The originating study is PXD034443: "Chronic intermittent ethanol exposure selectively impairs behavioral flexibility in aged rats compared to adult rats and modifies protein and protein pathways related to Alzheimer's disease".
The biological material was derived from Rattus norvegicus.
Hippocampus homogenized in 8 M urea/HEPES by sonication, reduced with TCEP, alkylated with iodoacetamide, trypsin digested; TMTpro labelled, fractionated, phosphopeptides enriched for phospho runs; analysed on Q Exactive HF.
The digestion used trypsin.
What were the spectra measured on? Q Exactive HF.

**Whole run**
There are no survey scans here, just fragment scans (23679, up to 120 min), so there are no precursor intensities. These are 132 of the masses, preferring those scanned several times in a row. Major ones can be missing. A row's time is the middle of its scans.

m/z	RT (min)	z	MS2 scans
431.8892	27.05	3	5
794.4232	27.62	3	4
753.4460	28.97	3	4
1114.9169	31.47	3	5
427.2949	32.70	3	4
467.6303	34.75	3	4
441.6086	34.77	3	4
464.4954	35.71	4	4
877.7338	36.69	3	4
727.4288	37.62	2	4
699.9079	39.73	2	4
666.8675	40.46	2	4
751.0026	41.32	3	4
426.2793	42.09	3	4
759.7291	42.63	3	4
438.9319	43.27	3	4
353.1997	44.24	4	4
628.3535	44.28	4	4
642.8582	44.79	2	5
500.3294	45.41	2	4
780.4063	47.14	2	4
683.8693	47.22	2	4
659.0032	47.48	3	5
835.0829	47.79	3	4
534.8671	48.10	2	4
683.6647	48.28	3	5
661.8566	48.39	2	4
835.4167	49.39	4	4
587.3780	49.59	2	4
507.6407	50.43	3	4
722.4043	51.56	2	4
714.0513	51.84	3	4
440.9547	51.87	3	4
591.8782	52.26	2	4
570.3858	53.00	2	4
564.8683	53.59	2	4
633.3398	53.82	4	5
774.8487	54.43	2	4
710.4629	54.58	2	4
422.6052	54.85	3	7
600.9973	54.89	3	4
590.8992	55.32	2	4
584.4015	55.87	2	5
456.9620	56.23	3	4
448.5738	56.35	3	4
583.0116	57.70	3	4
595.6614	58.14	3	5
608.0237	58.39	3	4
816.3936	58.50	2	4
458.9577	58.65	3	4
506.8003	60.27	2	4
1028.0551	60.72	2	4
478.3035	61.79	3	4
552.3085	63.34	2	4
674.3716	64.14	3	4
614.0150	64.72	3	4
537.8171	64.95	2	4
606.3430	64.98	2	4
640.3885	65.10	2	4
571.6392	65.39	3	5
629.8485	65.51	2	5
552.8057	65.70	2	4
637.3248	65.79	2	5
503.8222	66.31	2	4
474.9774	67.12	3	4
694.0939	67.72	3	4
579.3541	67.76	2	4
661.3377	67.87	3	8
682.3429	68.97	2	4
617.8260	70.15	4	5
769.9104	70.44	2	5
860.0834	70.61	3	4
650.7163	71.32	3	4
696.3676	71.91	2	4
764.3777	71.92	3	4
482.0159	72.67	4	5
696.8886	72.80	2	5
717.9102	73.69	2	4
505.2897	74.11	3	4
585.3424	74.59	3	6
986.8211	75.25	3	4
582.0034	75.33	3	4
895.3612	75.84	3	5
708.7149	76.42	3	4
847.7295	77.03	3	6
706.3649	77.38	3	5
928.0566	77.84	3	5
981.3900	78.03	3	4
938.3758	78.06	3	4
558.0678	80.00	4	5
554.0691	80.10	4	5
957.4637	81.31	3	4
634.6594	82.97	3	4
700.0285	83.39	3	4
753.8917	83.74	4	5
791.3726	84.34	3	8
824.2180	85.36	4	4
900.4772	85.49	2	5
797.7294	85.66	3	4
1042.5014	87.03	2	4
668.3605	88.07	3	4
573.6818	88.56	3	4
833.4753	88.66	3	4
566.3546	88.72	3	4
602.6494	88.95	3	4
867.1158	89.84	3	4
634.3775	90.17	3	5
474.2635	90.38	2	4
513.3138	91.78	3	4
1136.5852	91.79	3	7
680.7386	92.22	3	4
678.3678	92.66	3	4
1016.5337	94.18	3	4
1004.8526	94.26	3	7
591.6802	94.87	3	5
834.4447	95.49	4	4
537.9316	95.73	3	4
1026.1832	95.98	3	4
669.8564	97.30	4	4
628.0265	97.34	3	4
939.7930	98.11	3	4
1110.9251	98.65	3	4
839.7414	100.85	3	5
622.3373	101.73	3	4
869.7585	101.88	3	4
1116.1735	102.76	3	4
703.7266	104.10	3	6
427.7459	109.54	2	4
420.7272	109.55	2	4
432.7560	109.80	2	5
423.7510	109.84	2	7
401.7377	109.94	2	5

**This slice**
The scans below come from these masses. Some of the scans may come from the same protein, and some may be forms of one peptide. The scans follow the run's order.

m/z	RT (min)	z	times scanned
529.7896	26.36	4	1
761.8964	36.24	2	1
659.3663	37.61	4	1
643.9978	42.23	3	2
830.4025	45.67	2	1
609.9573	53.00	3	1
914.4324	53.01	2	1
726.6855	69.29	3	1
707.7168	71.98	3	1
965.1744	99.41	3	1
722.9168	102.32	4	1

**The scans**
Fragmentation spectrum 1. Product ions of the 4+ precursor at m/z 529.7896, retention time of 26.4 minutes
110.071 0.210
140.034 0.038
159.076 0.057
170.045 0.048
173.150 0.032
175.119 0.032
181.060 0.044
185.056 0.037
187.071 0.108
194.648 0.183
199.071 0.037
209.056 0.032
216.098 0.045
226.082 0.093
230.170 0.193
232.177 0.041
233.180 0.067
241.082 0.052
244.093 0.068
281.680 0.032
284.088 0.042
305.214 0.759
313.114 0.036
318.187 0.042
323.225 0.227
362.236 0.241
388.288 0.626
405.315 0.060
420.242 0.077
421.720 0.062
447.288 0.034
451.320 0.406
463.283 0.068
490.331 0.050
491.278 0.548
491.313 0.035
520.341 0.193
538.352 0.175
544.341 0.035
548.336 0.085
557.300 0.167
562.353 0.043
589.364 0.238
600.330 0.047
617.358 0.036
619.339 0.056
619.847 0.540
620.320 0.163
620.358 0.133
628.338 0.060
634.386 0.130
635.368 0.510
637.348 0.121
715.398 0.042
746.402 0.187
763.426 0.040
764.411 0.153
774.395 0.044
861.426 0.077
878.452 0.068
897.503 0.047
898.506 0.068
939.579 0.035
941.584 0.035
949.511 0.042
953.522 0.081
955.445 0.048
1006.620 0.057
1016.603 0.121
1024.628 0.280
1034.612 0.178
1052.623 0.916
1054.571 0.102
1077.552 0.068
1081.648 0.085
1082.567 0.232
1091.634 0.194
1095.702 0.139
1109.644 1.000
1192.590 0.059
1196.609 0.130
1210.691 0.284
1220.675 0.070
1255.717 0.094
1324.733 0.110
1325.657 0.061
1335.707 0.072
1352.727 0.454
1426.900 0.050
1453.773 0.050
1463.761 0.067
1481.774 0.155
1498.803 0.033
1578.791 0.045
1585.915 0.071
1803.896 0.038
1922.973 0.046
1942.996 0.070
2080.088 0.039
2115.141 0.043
Leading candidate: [+304.2071]-GEEK[+304.2071]GENEN[-17.0265]SK[+304.2071] 90%
Protein: Secretogranin-1 (Chgb, O35314)
Peak annotations:
1109.644 b5
1052.623 b4
305.214 whole tag
491.278 b2
619.847 b6++
635.368 y3
1352.727 b7
451.320 y1
1024.628 a4
362.236 b1
1091.634 b5-H2O
520.341 y2-H2O
746.402 y4-H2O
1034.612 b4-H2O
538.352 y2
620.320 b3
1481.774 b8
764.411 y4
1324.733 a7
187.071 int GE
226.082 int EN-H2O
1081.648 a5
861.426 y5-NH3
1335.707 b7-NH3
1220.675 b6-H2O
244.093 int EN
463.283 a2
878.452 y5
1463.761 b8-H2O
159.076 int GE-CO
1453.773 a8
490.331 int K[+304.2071]G
1578.791 b9
216.098 int EN-CO
562.353 int EK[+304.2071]
318.187 y3++
185.056 int N[-17.0265]S
617.358 y3-H2O
544.341 int EK[+304.2071]-H2O

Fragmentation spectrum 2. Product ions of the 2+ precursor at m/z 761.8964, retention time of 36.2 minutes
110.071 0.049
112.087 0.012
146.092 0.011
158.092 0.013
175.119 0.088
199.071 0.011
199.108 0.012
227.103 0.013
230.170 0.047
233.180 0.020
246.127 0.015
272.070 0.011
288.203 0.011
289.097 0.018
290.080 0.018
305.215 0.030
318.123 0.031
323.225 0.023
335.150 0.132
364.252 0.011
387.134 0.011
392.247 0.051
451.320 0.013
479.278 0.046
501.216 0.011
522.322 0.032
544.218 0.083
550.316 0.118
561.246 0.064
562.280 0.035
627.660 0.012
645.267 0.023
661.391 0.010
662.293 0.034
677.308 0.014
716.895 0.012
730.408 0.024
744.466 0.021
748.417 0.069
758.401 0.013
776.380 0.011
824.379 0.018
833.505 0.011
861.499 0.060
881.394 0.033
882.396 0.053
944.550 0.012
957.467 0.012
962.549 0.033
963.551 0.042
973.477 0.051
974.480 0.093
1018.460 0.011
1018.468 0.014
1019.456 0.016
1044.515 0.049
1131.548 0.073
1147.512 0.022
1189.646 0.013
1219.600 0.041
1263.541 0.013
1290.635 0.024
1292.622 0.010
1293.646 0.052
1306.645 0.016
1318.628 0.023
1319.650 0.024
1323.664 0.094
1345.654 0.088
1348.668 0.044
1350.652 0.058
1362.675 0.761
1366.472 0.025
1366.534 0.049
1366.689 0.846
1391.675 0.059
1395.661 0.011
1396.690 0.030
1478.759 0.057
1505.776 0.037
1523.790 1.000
Leading candidate: [+304.2071]-SSAPTITPEC[+57.0215]R 99%
Protein: Secretogranin-1 (Chgb, O35314)
Peak annotations:
335.150 y2
550.316 b3
175.119 y1
544.218 y4-NH3
1131.548 y10
748.417 b5
561.246 y4
861.499 b6
392.247 b1
973.477 y8
1044.515 y9
479.278 b2
1348.668 b10
662.293 y5
962.549 b7
522.322 a3
318.123 y2-NH3
305.215 whole tag
730.408 b5-H2O
645.267 y5-NH3
158.092 y1-NH3
112.087 immonium R-NH3
387.134 int PEC[+57.0215]
833.505 a6
364.252 a1

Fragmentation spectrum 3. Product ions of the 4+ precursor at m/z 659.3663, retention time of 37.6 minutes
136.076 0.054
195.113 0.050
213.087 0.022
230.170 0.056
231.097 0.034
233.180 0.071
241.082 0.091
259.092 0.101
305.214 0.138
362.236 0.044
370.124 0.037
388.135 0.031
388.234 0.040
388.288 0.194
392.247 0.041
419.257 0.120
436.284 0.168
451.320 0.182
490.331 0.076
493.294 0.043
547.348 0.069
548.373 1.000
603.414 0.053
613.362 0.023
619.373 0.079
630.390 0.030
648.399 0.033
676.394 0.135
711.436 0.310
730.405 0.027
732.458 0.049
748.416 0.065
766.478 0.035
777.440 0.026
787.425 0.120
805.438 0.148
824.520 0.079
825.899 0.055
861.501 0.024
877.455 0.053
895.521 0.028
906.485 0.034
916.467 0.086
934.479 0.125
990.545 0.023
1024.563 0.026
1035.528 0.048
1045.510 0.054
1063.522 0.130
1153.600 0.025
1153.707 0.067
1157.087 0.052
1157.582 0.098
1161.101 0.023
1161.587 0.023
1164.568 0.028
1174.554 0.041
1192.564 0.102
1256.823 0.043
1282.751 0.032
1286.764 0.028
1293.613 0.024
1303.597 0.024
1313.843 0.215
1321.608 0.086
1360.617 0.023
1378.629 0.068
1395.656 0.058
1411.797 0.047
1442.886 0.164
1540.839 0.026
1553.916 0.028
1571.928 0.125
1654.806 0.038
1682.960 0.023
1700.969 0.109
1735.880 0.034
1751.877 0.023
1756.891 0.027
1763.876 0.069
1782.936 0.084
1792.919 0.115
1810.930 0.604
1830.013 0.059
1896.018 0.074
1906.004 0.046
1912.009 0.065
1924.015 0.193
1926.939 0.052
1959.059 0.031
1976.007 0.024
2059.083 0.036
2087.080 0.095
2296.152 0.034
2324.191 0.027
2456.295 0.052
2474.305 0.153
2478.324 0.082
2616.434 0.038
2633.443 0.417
Leading candidate: GGK[+304.2071]EEEEEEGK[+304.2071]IYPK[+304.2071] 99%
Protein: Secretogranin-1 (Chgb, O35314)
Peak annotations:
548.373 y2
1810.930 b11
711.436 y3
1313.843 y6
1924.015 b12
451.320 y1
1442.886 y7
805.438 b5
305.214 whole tag
676.394 b4
1063.522 b7
1571.928 y8
934.479 b6
787.425 b5-H2O
1792.919 b11-H2O
1700.969 y9
1192.564 b8
259.092 int EE
2087.080 b13
241.082 int EE-H2O
1321.608 b9
916.467 b6-H2O
1782.936 a11
824.520 y4
619.373 int GK[+304.2071]E
490.331 int GK[+304.2071]
1896.018 a12
547.348 b3
1378.629 b10
748.416 int GK[+304.2071]EE
1830.013 y10
1045.510 b7-H2O
136.076 immonium Y
603.414 int GK[+304.2071]I
732.458 int EGK[+304.2071]I
1035.528 b13-NH3++
1906.004 b12-H2O
1256.823 y5
1174.554 b8-H2O
370.124 int EEE-H2O
2059.083 a13
766.478 int GK[+304.2071]IY
906.485 a6
231.097 int EE-CO
648.399 a4
1959.059 y11
388.135 int EEE
1164.568 a8
1553.916 y8-H2O
777.440 a5
1293.613 a9
1303.597 b9-H2O
1360.617 b10-H2O
1682.960 y9-H2O

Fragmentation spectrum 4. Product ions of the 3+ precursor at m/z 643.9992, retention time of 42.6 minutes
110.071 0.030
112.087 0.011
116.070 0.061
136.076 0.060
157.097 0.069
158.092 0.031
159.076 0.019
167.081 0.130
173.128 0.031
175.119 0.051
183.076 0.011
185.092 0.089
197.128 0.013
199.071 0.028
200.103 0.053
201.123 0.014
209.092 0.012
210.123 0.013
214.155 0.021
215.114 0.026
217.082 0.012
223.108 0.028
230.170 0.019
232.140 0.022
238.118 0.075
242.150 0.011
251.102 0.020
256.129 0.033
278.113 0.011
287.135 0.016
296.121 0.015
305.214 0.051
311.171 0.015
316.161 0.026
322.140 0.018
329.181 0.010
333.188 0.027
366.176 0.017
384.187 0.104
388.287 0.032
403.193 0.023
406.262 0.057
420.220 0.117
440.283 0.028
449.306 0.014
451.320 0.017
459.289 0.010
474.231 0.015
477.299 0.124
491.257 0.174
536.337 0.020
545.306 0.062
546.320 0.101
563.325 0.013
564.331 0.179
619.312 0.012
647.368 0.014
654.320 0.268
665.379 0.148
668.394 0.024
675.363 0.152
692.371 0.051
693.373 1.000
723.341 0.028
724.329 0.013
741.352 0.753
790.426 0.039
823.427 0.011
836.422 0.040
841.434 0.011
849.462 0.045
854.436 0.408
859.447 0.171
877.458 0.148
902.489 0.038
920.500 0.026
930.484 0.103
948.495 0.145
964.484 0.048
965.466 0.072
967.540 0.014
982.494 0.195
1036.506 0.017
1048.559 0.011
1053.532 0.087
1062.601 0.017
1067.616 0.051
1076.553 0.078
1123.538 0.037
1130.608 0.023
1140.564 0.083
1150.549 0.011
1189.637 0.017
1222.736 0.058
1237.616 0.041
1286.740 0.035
Leading candidate: [+304.2071]-TASEPSAQLSYASTGR 99%
Protein: Exocyst complex component 4 (Exoc4, Q62824)
Peak annotations:
693.373 b4
741.352 y7
854.436 y8
654.320 y6
982.494 y9
564.331 b3
491.257 y5
859.447 b6-H2O
675.363 b4-H2O
877.458 b6
665.379 a4
948.495 b7
167.081 int PS-H2O
477.299 b2
420.220 y4
384.187 int PSAQ
930.484 b7-H2O
546.320 b3-H2O
185.092 int PS
1053.532 y10
1140.564 y11
1076.553 b8
238.118 int PSA-H2O
965.466 y9-NH3
157.097 int PS-CO
136.076 immonium Y
406.262 b1
200.103 int AQ
175.119 y1
305.214 whole tag
964.484 y9-H2O
849.462 a6
1237.616 y12
836.422 y8-H2O
790.426 b5
1123.538 y11-NH3
256.129 int PSA
158.092 y1-NH3
173.128 int LS-CO
223.108 int SY-CO
199.071 int SE-H2O
723.341 y7-H2O
333.188 y3
316.161 y3-NH3
920.500 a7
215.114 y2-NH3
403.193 y4-NH3
232.140 y2
214.155 int QL-CO
251.102 int SY
536.337 a3
159.076 int AS
322.140 int SYA
1189.637 b9
1036.506 y10-NH3
287.135 int SAQ
474.231 y5-NH3
311.171 int QLS-H2O
201.123 int LS
449.306 a2
724.329 y7-NH3
217.082 int SE
619.312 y12++
242.150 int QL
112.087 immonium R-NH3
1048.559 a8
459.289 b2-H2O
329.181 int QLS

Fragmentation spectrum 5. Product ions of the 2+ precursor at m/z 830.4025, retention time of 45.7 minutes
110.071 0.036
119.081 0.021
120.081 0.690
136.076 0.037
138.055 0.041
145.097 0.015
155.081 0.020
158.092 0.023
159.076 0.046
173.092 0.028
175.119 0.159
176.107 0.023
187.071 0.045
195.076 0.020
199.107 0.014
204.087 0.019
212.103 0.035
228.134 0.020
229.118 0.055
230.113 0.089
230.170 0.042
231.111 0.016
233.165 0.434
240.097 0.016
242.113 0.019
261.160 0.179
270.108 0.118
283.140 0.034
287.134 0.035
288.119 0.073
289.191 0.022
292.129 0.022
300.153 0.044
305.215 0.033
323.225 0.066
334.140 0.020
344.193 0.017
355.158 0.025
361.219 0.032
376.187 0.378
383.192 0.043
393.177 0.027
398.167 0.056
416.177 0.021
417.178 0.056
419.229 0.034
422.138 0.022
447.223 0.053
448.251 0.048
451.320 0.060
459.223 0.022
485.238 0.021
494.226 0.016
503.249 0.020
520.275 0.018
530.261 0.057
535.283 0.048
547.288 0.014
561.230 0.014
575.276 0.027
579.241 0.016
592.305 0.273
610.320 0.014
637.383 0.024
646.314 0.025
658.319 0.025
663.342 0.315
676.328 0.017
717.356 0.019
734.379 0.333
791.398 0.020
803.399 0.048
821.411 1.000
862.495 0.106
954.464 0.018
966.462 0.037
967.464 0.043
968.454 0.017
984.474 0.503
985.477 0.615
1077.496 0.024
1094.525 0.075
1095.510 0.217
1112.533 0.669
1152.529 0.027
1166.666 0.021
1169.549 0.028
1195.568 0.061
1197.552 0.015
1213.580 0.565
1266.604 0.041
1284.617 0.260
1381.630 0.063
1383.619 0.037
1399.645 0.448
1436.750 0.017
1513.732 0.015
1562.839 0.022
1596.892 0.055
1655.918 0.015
Leading candidate: FLDATQYSAAGSSSVR 99%
Protein: Exocyst complex component 4 (Exoc4, Q62824)
Peak annotations:
821.411 y9
120.081 immonium F
1112.533 y11
985.477 y10 iso1
1213.580 y12
984.474 y10
1399.645 y14
233.165 a2
376.187 b3
734.379 y8
663.342 y7
592.305 y6
1284.617 y13
1095.510 y11-NH3
261.160 b2
175.119 y1
270.108 int DAT-H2O
230.113 int TQ
1094.525 y11-H2O
288.119 int DAT
1381.630 y14-H2O
1195.568 y12-H2O
530.261 b5-H2O
229.118 int LD
447.223 b4
535.283 y5
448.251 y4
803.399 y9-H2O
159.076 int SA
187.071 int DA
300.153 int LDA
967.464 y10-H2O iso1
1266.604 y13-H2O
136.076 immonium Y
966.462 y10-H2O
212.103 int TQ-H2O
287.134 int SAAG
419.229 a4
361.219 y3
173.092 int AT
393.177 int TQY
575.276 y6-NH3
646.314 y7-NH3
658.319 b6-H2O
158.092 y1-NH3
292.129 int QY
416.177 int DATQ
155.081 int AT-H2O
717.356 y8-NH3
344.193 y3-NH3
676.328 b6
145.097 int AT-CO

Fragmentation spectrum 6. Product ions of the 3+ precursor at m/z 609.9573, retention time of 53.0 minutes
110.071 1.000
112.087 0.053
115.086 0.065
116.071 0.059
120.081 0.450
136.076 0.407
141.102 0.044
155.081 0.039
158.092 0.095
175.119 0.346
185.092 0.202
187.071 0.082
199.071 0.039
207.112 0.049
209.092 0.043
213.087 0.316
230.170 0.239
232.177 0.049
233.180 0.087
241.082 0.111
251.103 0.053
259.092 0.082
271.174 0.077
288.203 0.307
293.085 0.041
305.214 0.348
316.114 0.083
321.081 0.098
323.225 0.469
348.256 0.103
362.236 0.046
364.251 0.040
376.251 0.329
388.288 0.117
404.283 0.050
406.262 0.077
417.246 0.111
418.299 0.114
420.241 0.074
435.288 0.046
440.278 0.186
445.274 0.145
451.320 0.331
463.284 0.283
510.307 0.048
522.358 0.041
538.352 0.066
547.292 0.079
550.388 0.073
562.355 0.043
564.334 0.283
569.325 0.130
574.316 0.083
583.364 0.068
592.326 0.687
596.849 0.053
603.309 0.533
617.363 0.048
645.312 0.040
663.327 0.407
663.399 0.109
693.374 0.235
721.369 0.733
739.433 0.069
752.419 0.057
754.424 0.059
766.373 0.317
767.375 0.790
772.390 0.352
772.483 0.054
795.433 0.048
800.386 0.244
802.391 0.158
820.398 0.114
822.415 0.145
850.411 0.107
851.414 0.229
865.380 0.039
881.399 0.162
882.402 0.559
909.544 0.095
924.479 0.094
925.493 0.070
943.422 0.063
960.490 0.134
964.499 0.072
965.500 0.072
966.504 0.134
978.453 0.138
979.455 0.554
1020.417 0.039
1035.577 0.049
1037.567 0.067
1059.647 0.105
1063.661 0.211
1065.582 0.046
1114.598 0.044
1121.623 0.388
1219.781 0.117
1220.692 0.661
Leading candidate: [+304.2071]-ASEEEPDYGEELR 99%
Protein: Secretogranin-1 (Chgb, O35314)
Peak annotations:
721.369 b4
592.326 b3
603.309 y5
136.076 immonium Y
305.214 whole tag
175.119 y1
376.251 b1
766.373 y6
288.203 y2
564.334 a3
463.284 b2
693.374 a4
881.399 y7
445.274 b2-H2O
822.415 a5
978.453 y8
417.246 y3
850.411 b5
348.256 a1
158.092 y1-NH3
316.114 int GEE
574.316 b3-H2O
271.174 y2-NH3
112.087 immonium R-NH3
435.288 a2

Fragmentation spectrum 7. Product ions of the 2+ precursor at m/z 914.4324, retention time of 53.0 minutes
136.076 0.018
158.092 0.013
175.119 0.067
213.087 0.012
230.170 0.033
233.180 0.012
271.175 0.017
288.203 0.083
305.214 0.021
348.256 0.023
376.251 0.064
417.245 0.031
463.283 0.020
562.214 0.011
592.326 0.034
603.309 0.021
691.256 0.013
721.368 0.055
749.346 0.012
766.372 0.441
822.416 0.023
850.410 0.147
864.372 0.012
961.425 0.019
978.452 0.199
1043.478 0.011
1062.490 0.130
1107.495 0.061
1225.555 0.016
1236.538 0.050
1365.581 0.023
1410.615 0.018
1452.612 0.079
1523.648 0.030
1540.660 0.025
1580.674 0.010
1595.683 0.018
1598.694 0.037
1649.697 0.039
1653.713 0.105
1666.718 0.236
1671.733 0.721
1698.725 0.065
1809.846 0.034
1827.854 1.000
Same neutral mass as scan 6, at another charge and at about the same time. Shared peaks include scan 6's b4, b5, y1, y2, y3, y5, y6 and y8.
Leading candidate: [+304.2071]-ASEEEPDYGEELR 99%
Protein: Secretogranin-1 (Chgb, O35314)
Peak annotations:
1827.854 parent
766.372 y6
978.452 y8
850.410 b5
1062.490 b7
288.203 y2
1452.612 y12
175.119 y1
376.251 b1
1107.495 y9
721.368 b4
1236.538 y10
592.326 b3
417.245 y3
1540.660 b11
822.416 a5
1365.581 y11
348.256 a1
305.214 whole tag
603.309 y5
463.283 b2
961.425 y8-NH3
136.076 immonium Y
271.175 y2-NH3
1225.555 b8
691.256 int PDYGEE
158.092 y1-NH3
864.372 y7-NH3
213.087 int PD
749.346 y6-NH3
562.214 int PDYGE

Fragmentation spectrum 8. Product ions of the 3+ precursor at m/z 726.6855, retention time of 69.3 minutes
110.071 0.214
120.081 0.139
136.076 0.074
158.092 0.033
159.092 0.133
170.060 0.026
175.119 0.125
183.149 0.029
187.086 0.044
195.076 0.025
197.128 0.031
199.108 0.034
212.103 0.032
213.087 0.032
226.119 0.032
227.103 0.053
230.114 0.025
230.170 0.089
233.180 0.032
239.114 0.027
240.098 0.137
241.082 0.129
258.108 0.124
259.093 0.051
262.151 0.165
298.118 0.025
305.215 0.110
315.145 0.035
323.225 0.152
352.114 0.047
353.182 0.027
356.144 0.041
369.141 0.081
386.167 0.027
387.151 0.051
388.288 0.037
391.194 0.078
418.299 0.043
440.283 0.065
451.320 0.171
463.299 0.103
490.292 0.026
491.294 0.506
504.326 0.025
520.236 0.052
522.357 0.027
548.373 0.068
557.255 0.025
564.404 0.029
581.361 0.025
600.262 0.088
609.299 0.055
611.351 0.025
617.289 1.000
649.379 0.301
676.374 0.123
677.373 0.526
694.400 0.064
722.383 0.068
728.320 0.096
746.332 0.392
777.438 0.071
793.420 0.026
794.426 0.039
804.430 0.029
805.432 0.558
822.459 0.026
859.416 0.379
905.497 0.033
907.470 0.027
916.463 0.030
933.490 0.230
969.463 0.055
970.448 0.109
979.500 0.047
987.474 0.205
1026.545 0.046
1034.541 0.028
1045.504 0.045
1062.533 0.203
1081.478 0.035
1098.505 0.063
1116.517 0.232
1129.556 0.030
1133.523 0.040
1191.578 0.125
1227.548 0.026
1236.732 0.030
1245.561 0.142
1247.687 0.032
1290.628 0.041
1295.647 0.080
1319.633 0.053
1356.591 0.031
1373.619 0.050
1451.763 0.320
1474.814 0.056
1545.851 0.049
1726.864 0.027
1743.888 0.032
Leading candidate: [+304.2071]-WWQQEEQLEPEESR 99%
Protein: Secretogranin-1 (Chgb, O35314)
Peak annotations:
617.289 y5
805.432 b3
677.373 b2
491.294 b1
746.332 y6
859.416 y7
649.379 a2
1116.517 y9
933.490 b4
987.474 y8
1062.533 b5
262.151 y2
1245.561 y10
240.098 int QE-H2O
159.092 immonium W
241.082 int EE-H2O
1191.578 b6
175.119 y1
258.108 int QE
305.215 whole tag
970.448 y8-NH3
463.299 a1
728.320 y6-H2O
600.262 y5-NH3
369.141 int QEE-H2O
391.194 y3
777.438 a3
1098.505 y9-H2O
969.463 y8-H2O
1319.633 b7
227.103 int EP
520.236 y4
387.151 int QEE
259.093 int EE
1373.619 y11
1045.504 b5-NH3
356.144 int EPE
315.145 int WQ
199.108 int EP-CO
905.497 a4
158.092 y1-NH3
1356.591 y11-NH3
916.463 b4-NH3
1034.541 a5
386.167 int QQE
1227.548 y10-H2O
230.114 int QE-CO

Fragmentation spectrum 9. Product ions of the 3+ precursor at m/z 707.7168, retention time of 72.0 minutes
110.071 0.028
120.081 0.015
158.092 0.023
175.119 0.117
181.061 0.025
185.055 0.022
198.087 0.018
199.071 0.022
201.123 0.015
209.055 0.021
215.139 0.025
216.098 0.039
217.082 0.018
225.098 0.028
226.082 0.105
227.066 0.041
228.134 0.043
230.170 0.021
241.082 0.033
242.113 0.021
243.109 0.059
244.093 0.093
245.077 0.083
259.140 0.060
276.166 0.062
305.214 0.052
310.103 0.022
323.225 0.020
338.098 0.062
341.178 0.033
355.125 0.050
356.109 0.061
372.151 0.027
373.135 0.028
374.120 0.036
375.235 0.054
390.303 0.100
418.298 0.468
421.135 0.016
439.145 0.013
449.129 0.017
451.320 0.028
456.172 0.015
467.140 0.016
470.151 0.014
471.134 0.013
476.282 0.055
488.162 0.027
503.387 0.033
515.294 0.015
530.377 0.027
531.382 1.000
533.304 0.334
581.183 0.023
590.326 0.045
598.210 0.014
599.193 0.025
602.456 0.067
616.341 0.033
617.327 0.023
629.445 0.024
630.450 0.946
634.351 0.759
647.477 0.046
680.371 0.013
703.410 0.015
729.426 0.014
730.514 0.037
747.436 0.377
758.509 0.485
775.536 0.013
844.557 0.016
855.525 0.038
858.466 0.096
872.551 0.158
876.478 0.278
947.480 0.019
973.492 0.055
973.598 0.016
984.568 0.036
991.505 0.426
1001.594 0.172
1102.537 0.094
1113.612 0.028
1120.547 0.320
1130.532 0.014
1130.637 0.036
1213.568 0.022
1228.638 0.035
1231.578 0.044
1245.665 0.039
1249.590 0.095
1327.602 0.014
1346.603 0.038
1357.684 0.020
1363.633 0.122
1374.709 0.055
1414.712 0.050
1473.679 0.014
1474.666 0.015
Leading candidate: [+304.2071]-ILVQNEEDEITGTVTR 99%
Protein: Dedicator of cytokinesis 10 (Dock10, A0ABK0KZN9)
Peak annotations:
531.382 b2
630.450 b3
634.351 y6
758.509 b4
418.298 b1
991.505 y9
747.436 y7
533.304 y5
1120.547 y10
876.478 y8
1001.594 b6
872.551 b5
1363.633 y12
175.119 y1
226.082 int NE-H2O
390.303 a1
858.466 y8-H2O
1249.590 y11
1102.537 y10-H2O
244.093 int NE
245.077 int ED
602.456 a3
276.166 y2
356.109 int EED-H2O
259.140 y2-NH3
243.109 int QN
973.492 y9-H2O
1374.709 b9
476.282 y4
375.235 y3
305.214 whole tag
355.125 int NEE-H2O
1231.578 y11-H2O
228.134 int VQ
227.066 int ED-H2O
1245.665 b8
216.098 int NE-CO
855.525 b5-NH3
1346.603 y12-NH3
730.514 a4
1130.637 b7
374.120 int EED
984.568 b6-NH3
1228.638 b8-NH3
503.387 a2
616.341 y6-H2O
1113.612 b7-NH3
373.135 int NEE
488.162 int NEED
372.151 int QNE
215.139 int IT
158.092 y1-NH3
617.327 y6-NH3
1357.684 b9-NH3
217.082 int ED-CO
973.598 a6
844.557 a5
515.294 y5-H2O
201.123 int TV
1474.666 y13-NH3
729.426 y7-H2O
1473.679 y13-H2O

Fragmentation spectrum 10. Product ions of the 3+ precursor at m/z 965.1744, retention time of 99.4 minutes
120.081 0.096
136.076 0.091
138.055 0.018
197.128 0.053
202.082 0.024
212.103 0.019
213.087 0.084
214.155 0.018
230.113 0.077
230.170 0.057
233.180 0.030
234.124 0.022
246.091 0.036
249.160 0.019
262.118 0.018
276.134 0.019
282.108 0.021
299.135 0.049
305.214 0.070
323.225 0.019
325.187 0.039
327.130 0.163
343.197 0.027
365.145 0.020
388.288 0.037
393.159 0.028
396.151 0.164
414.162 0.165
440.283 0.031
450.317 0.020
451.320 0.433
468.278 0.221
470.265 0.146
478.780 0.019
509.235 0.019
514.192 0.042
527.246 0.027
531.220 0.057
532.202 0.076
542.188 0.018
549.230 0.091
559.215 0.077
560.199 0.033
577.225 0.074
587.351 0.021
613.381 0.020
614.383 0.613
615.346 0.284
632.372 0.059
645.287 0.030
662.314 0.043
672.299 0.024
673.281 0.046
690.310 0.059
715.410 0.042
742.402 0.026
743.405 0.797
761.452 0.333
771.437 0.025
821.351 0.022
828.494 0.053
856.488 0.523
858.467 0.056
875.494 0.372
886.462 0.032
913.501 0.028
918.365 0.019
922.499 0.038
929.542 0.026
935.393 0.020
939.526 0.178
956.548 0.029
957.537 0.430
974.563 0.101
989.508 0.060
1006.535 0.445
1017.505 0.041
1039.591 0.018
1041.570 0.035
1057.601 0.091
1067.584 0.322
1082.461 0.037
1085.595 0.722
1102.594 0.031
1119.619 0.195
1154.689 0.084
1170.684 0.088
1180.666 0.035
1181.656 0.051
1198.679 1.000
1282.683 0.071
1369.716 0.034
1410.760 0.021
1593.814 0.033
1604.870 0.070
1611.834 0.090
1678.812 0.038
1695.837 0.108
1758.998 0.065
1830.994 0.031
Leading candidate: [+304.2071]-YFQLTQLPDNSYIMNFYK[+304.2071] 99%
Protein: Dedicator of cytokinesis 10 (Dock10, A0ABK0KZN9)
Peak annotations:
1198.679 b7
743.405 b3
1085.595 b6
614.383 y2
856.488 b4
1006.535 y5
451.320 y1
957.537 b5
875.494 y4
761.452 y3
1067.584 b6-H2O
615.346 b2
468.278 b1
1119.619 y6
939.526 b5-H2O
414.162 int PDNS
327.130 int PDN
1695.837 y11
120.081 immonium F
1057.601 a6
136.076 immonium Y
1611.834 b11
1170.684 a7
213.087 int PD
230.113 int TQ
577.225 int PDNSY
1282.683 y7
305.214 whole tag
989.508 y5-NH3
690.310 int PDNSYI
858.467 y4-NH3
828.494 a4
1181.656 b7-NH3
715.410 a3
325.187 int QLT-H2O
1678.812 y11-NH3
246.091 int MN
1180.666 b7-H2O
1369.716 y8
1593.814 b11-H2O
440.283 a1
1102.594 y6-NH3
393.159 int MNF
343.197 int QLT
929.542 a5
202.082 int NS
234.124 int NF-CO
1410.760 b9
587.351 a2
365.145 int NSY
212.103 int TQ-H2O
276.134 int FQ
262.118 int NF

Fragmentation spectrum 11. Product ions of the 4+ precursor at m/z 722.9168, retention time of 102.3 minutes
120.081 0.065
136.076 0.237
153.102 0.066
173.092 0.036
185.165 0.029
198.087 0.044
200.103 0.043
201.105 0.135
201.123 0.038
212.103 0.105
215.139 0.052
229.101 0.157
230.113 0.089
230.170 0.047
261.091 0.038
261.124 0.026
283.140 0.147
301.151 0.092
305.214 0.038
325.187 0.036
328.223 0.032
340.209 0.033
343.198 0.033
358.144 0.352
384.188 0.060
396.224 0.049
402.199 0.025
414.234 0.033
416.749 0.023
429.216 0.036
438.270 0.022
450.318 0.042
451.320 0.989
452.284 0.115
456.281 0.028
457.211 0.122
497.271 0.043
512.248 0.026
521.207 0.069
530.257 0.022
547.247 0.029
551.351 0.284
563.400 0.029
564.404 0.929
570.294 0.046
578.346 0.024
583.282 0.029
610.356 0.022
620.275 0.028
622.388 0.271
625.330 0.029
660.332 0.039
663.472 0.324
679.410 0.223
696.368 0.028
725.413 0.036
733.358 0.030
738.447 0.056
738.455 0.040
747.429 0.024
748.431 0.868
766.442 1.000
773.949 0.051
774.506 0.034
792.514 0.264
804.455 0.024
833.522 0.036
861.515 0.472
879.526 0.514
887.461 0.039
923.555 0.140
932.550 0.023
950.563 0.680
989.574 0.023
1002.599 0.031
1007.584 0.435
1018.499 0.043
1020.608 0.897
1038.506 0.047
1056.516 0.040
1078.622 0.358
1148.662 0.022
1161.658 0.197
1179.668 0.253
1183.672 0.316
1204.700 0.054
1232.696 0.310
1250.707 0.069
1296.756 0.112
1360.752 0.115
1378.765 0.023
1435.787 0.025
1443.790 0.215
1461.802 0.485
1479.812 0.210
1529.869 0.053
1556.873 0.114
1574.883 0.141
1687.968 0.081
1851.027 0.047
Leading candidate: [+304.2071]-FVAGSLAGATAQTIIYPMEVLK[+304.2071] 99%
Protein: Mitochondrial adenyl nucleotide antiporter SLC25A23 (Slc25a23, M0R4V4)
Peak annotations:
766.442 b5
451.320 y1
564.404 y2
1020.608 y6
748.431 b5-H2O
950.563 b7
879.526 b6
1461.802 b13-H2O
861.515 b6-H2O
1007.584 b8
1078.622 b9
358.144 int PME
663.472 y3
1183.672 y7
1232.696 b11-H2O
551.351 b2
622.388 b3
792.514 y4
1179.668 b10
136.076 immonium Y
679.410 b4
1479.812 b13
1161.658 b10-H2O
229.101 int PM
283.140 int TAQ-H2O
1574.883 b14-H2O
923.555 y5
201.105 int PM-CO
457.211 int PMEV
452.284 b1
1360.752 b12-H2O
1296.756 y8
212.103 int QT-H2O
301.151 int TAQ
230.113 int QT
1687.968 b15-H2O
1250.707 b11
521.207 int YPME
120.081 immonium F
738.447 a5
215.139 int TI
1851.027 b16-H2O
570.294 int PMEVL
200.103 int AQ
201.123 int SL
261.091 int ME
305.214 whole tag
173.092 int AT
325.187 int QTI-H2O
774.506 y4-H2O
414.234 int AQTI
343.198 int QTI
328.223 int TII
1002.599 y6-H2O
456.281 int QTII
261.124 int YP
402.199 int TAQT
747.429 y10-NH3++
989.574 b8-H2O
932.550 b7-H2O
1378.765 b12

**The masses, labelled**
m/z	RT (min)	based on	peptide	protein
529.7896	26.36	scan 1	[+304.2071]-GEEK[+304.2071]GENEN[-17.0265]SK[+304.2071]	Chgb
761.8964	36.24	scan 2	[+304.2071]-SSAPTITPEC[+57.0215]R	Chgb
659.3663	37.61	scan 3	GGK[+304.2071]EEEEEEGK[+304.2071]IYPK[+304.2071]	Chgb
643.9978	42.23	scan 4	[+304.2071]-TASEPSAQLSYASTGR	Exoc4
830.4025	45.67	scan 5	FLDATQYSAAGSSSVR	Exoc4
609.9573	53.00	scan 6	[+304.2071]-ASEEEPDYGEELR	Chgb
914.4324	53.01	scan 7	[+304.2071]-ASEEEPDYGEELR	Chgb
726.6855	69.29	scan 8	[+304.2071]-WWQQEEQLEPEESR	Chgb
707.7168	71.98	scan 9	[+304.2071]-ILVQNEEDEITGTVTR	Dock10
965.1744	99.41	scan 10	[+304.2071]-YFQLTQLPDNSYIMNFYK[+304.2071]	Dock10
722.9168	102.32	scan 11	[+304.2071]-FVAGSLAGATAQTIIYPMEVLK[+304.2071]	Slc25a23

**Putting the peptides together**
- Scans 1, 2, 3, 6, 7 and 8: 5 peptides of Secretogranin-1 (Chgb, O35314). These scans cover residues 48-58, 70-80, 159-173, 332-344 and 478-491 of its 675 residues.
- Scans 4 and 5: 2 peptides of Exocyst complex component 4 (Exoc4, Q62824). These scans cover residues 242-257 and 409-424 of its 975 residues.
- Scans 9 and 10: 2 peptides of Dedicator of cytokinesis 10 (Dock10, A0ABK0KZN9). These scans cover residues 223-240 and 925-940 of its 2209 residues.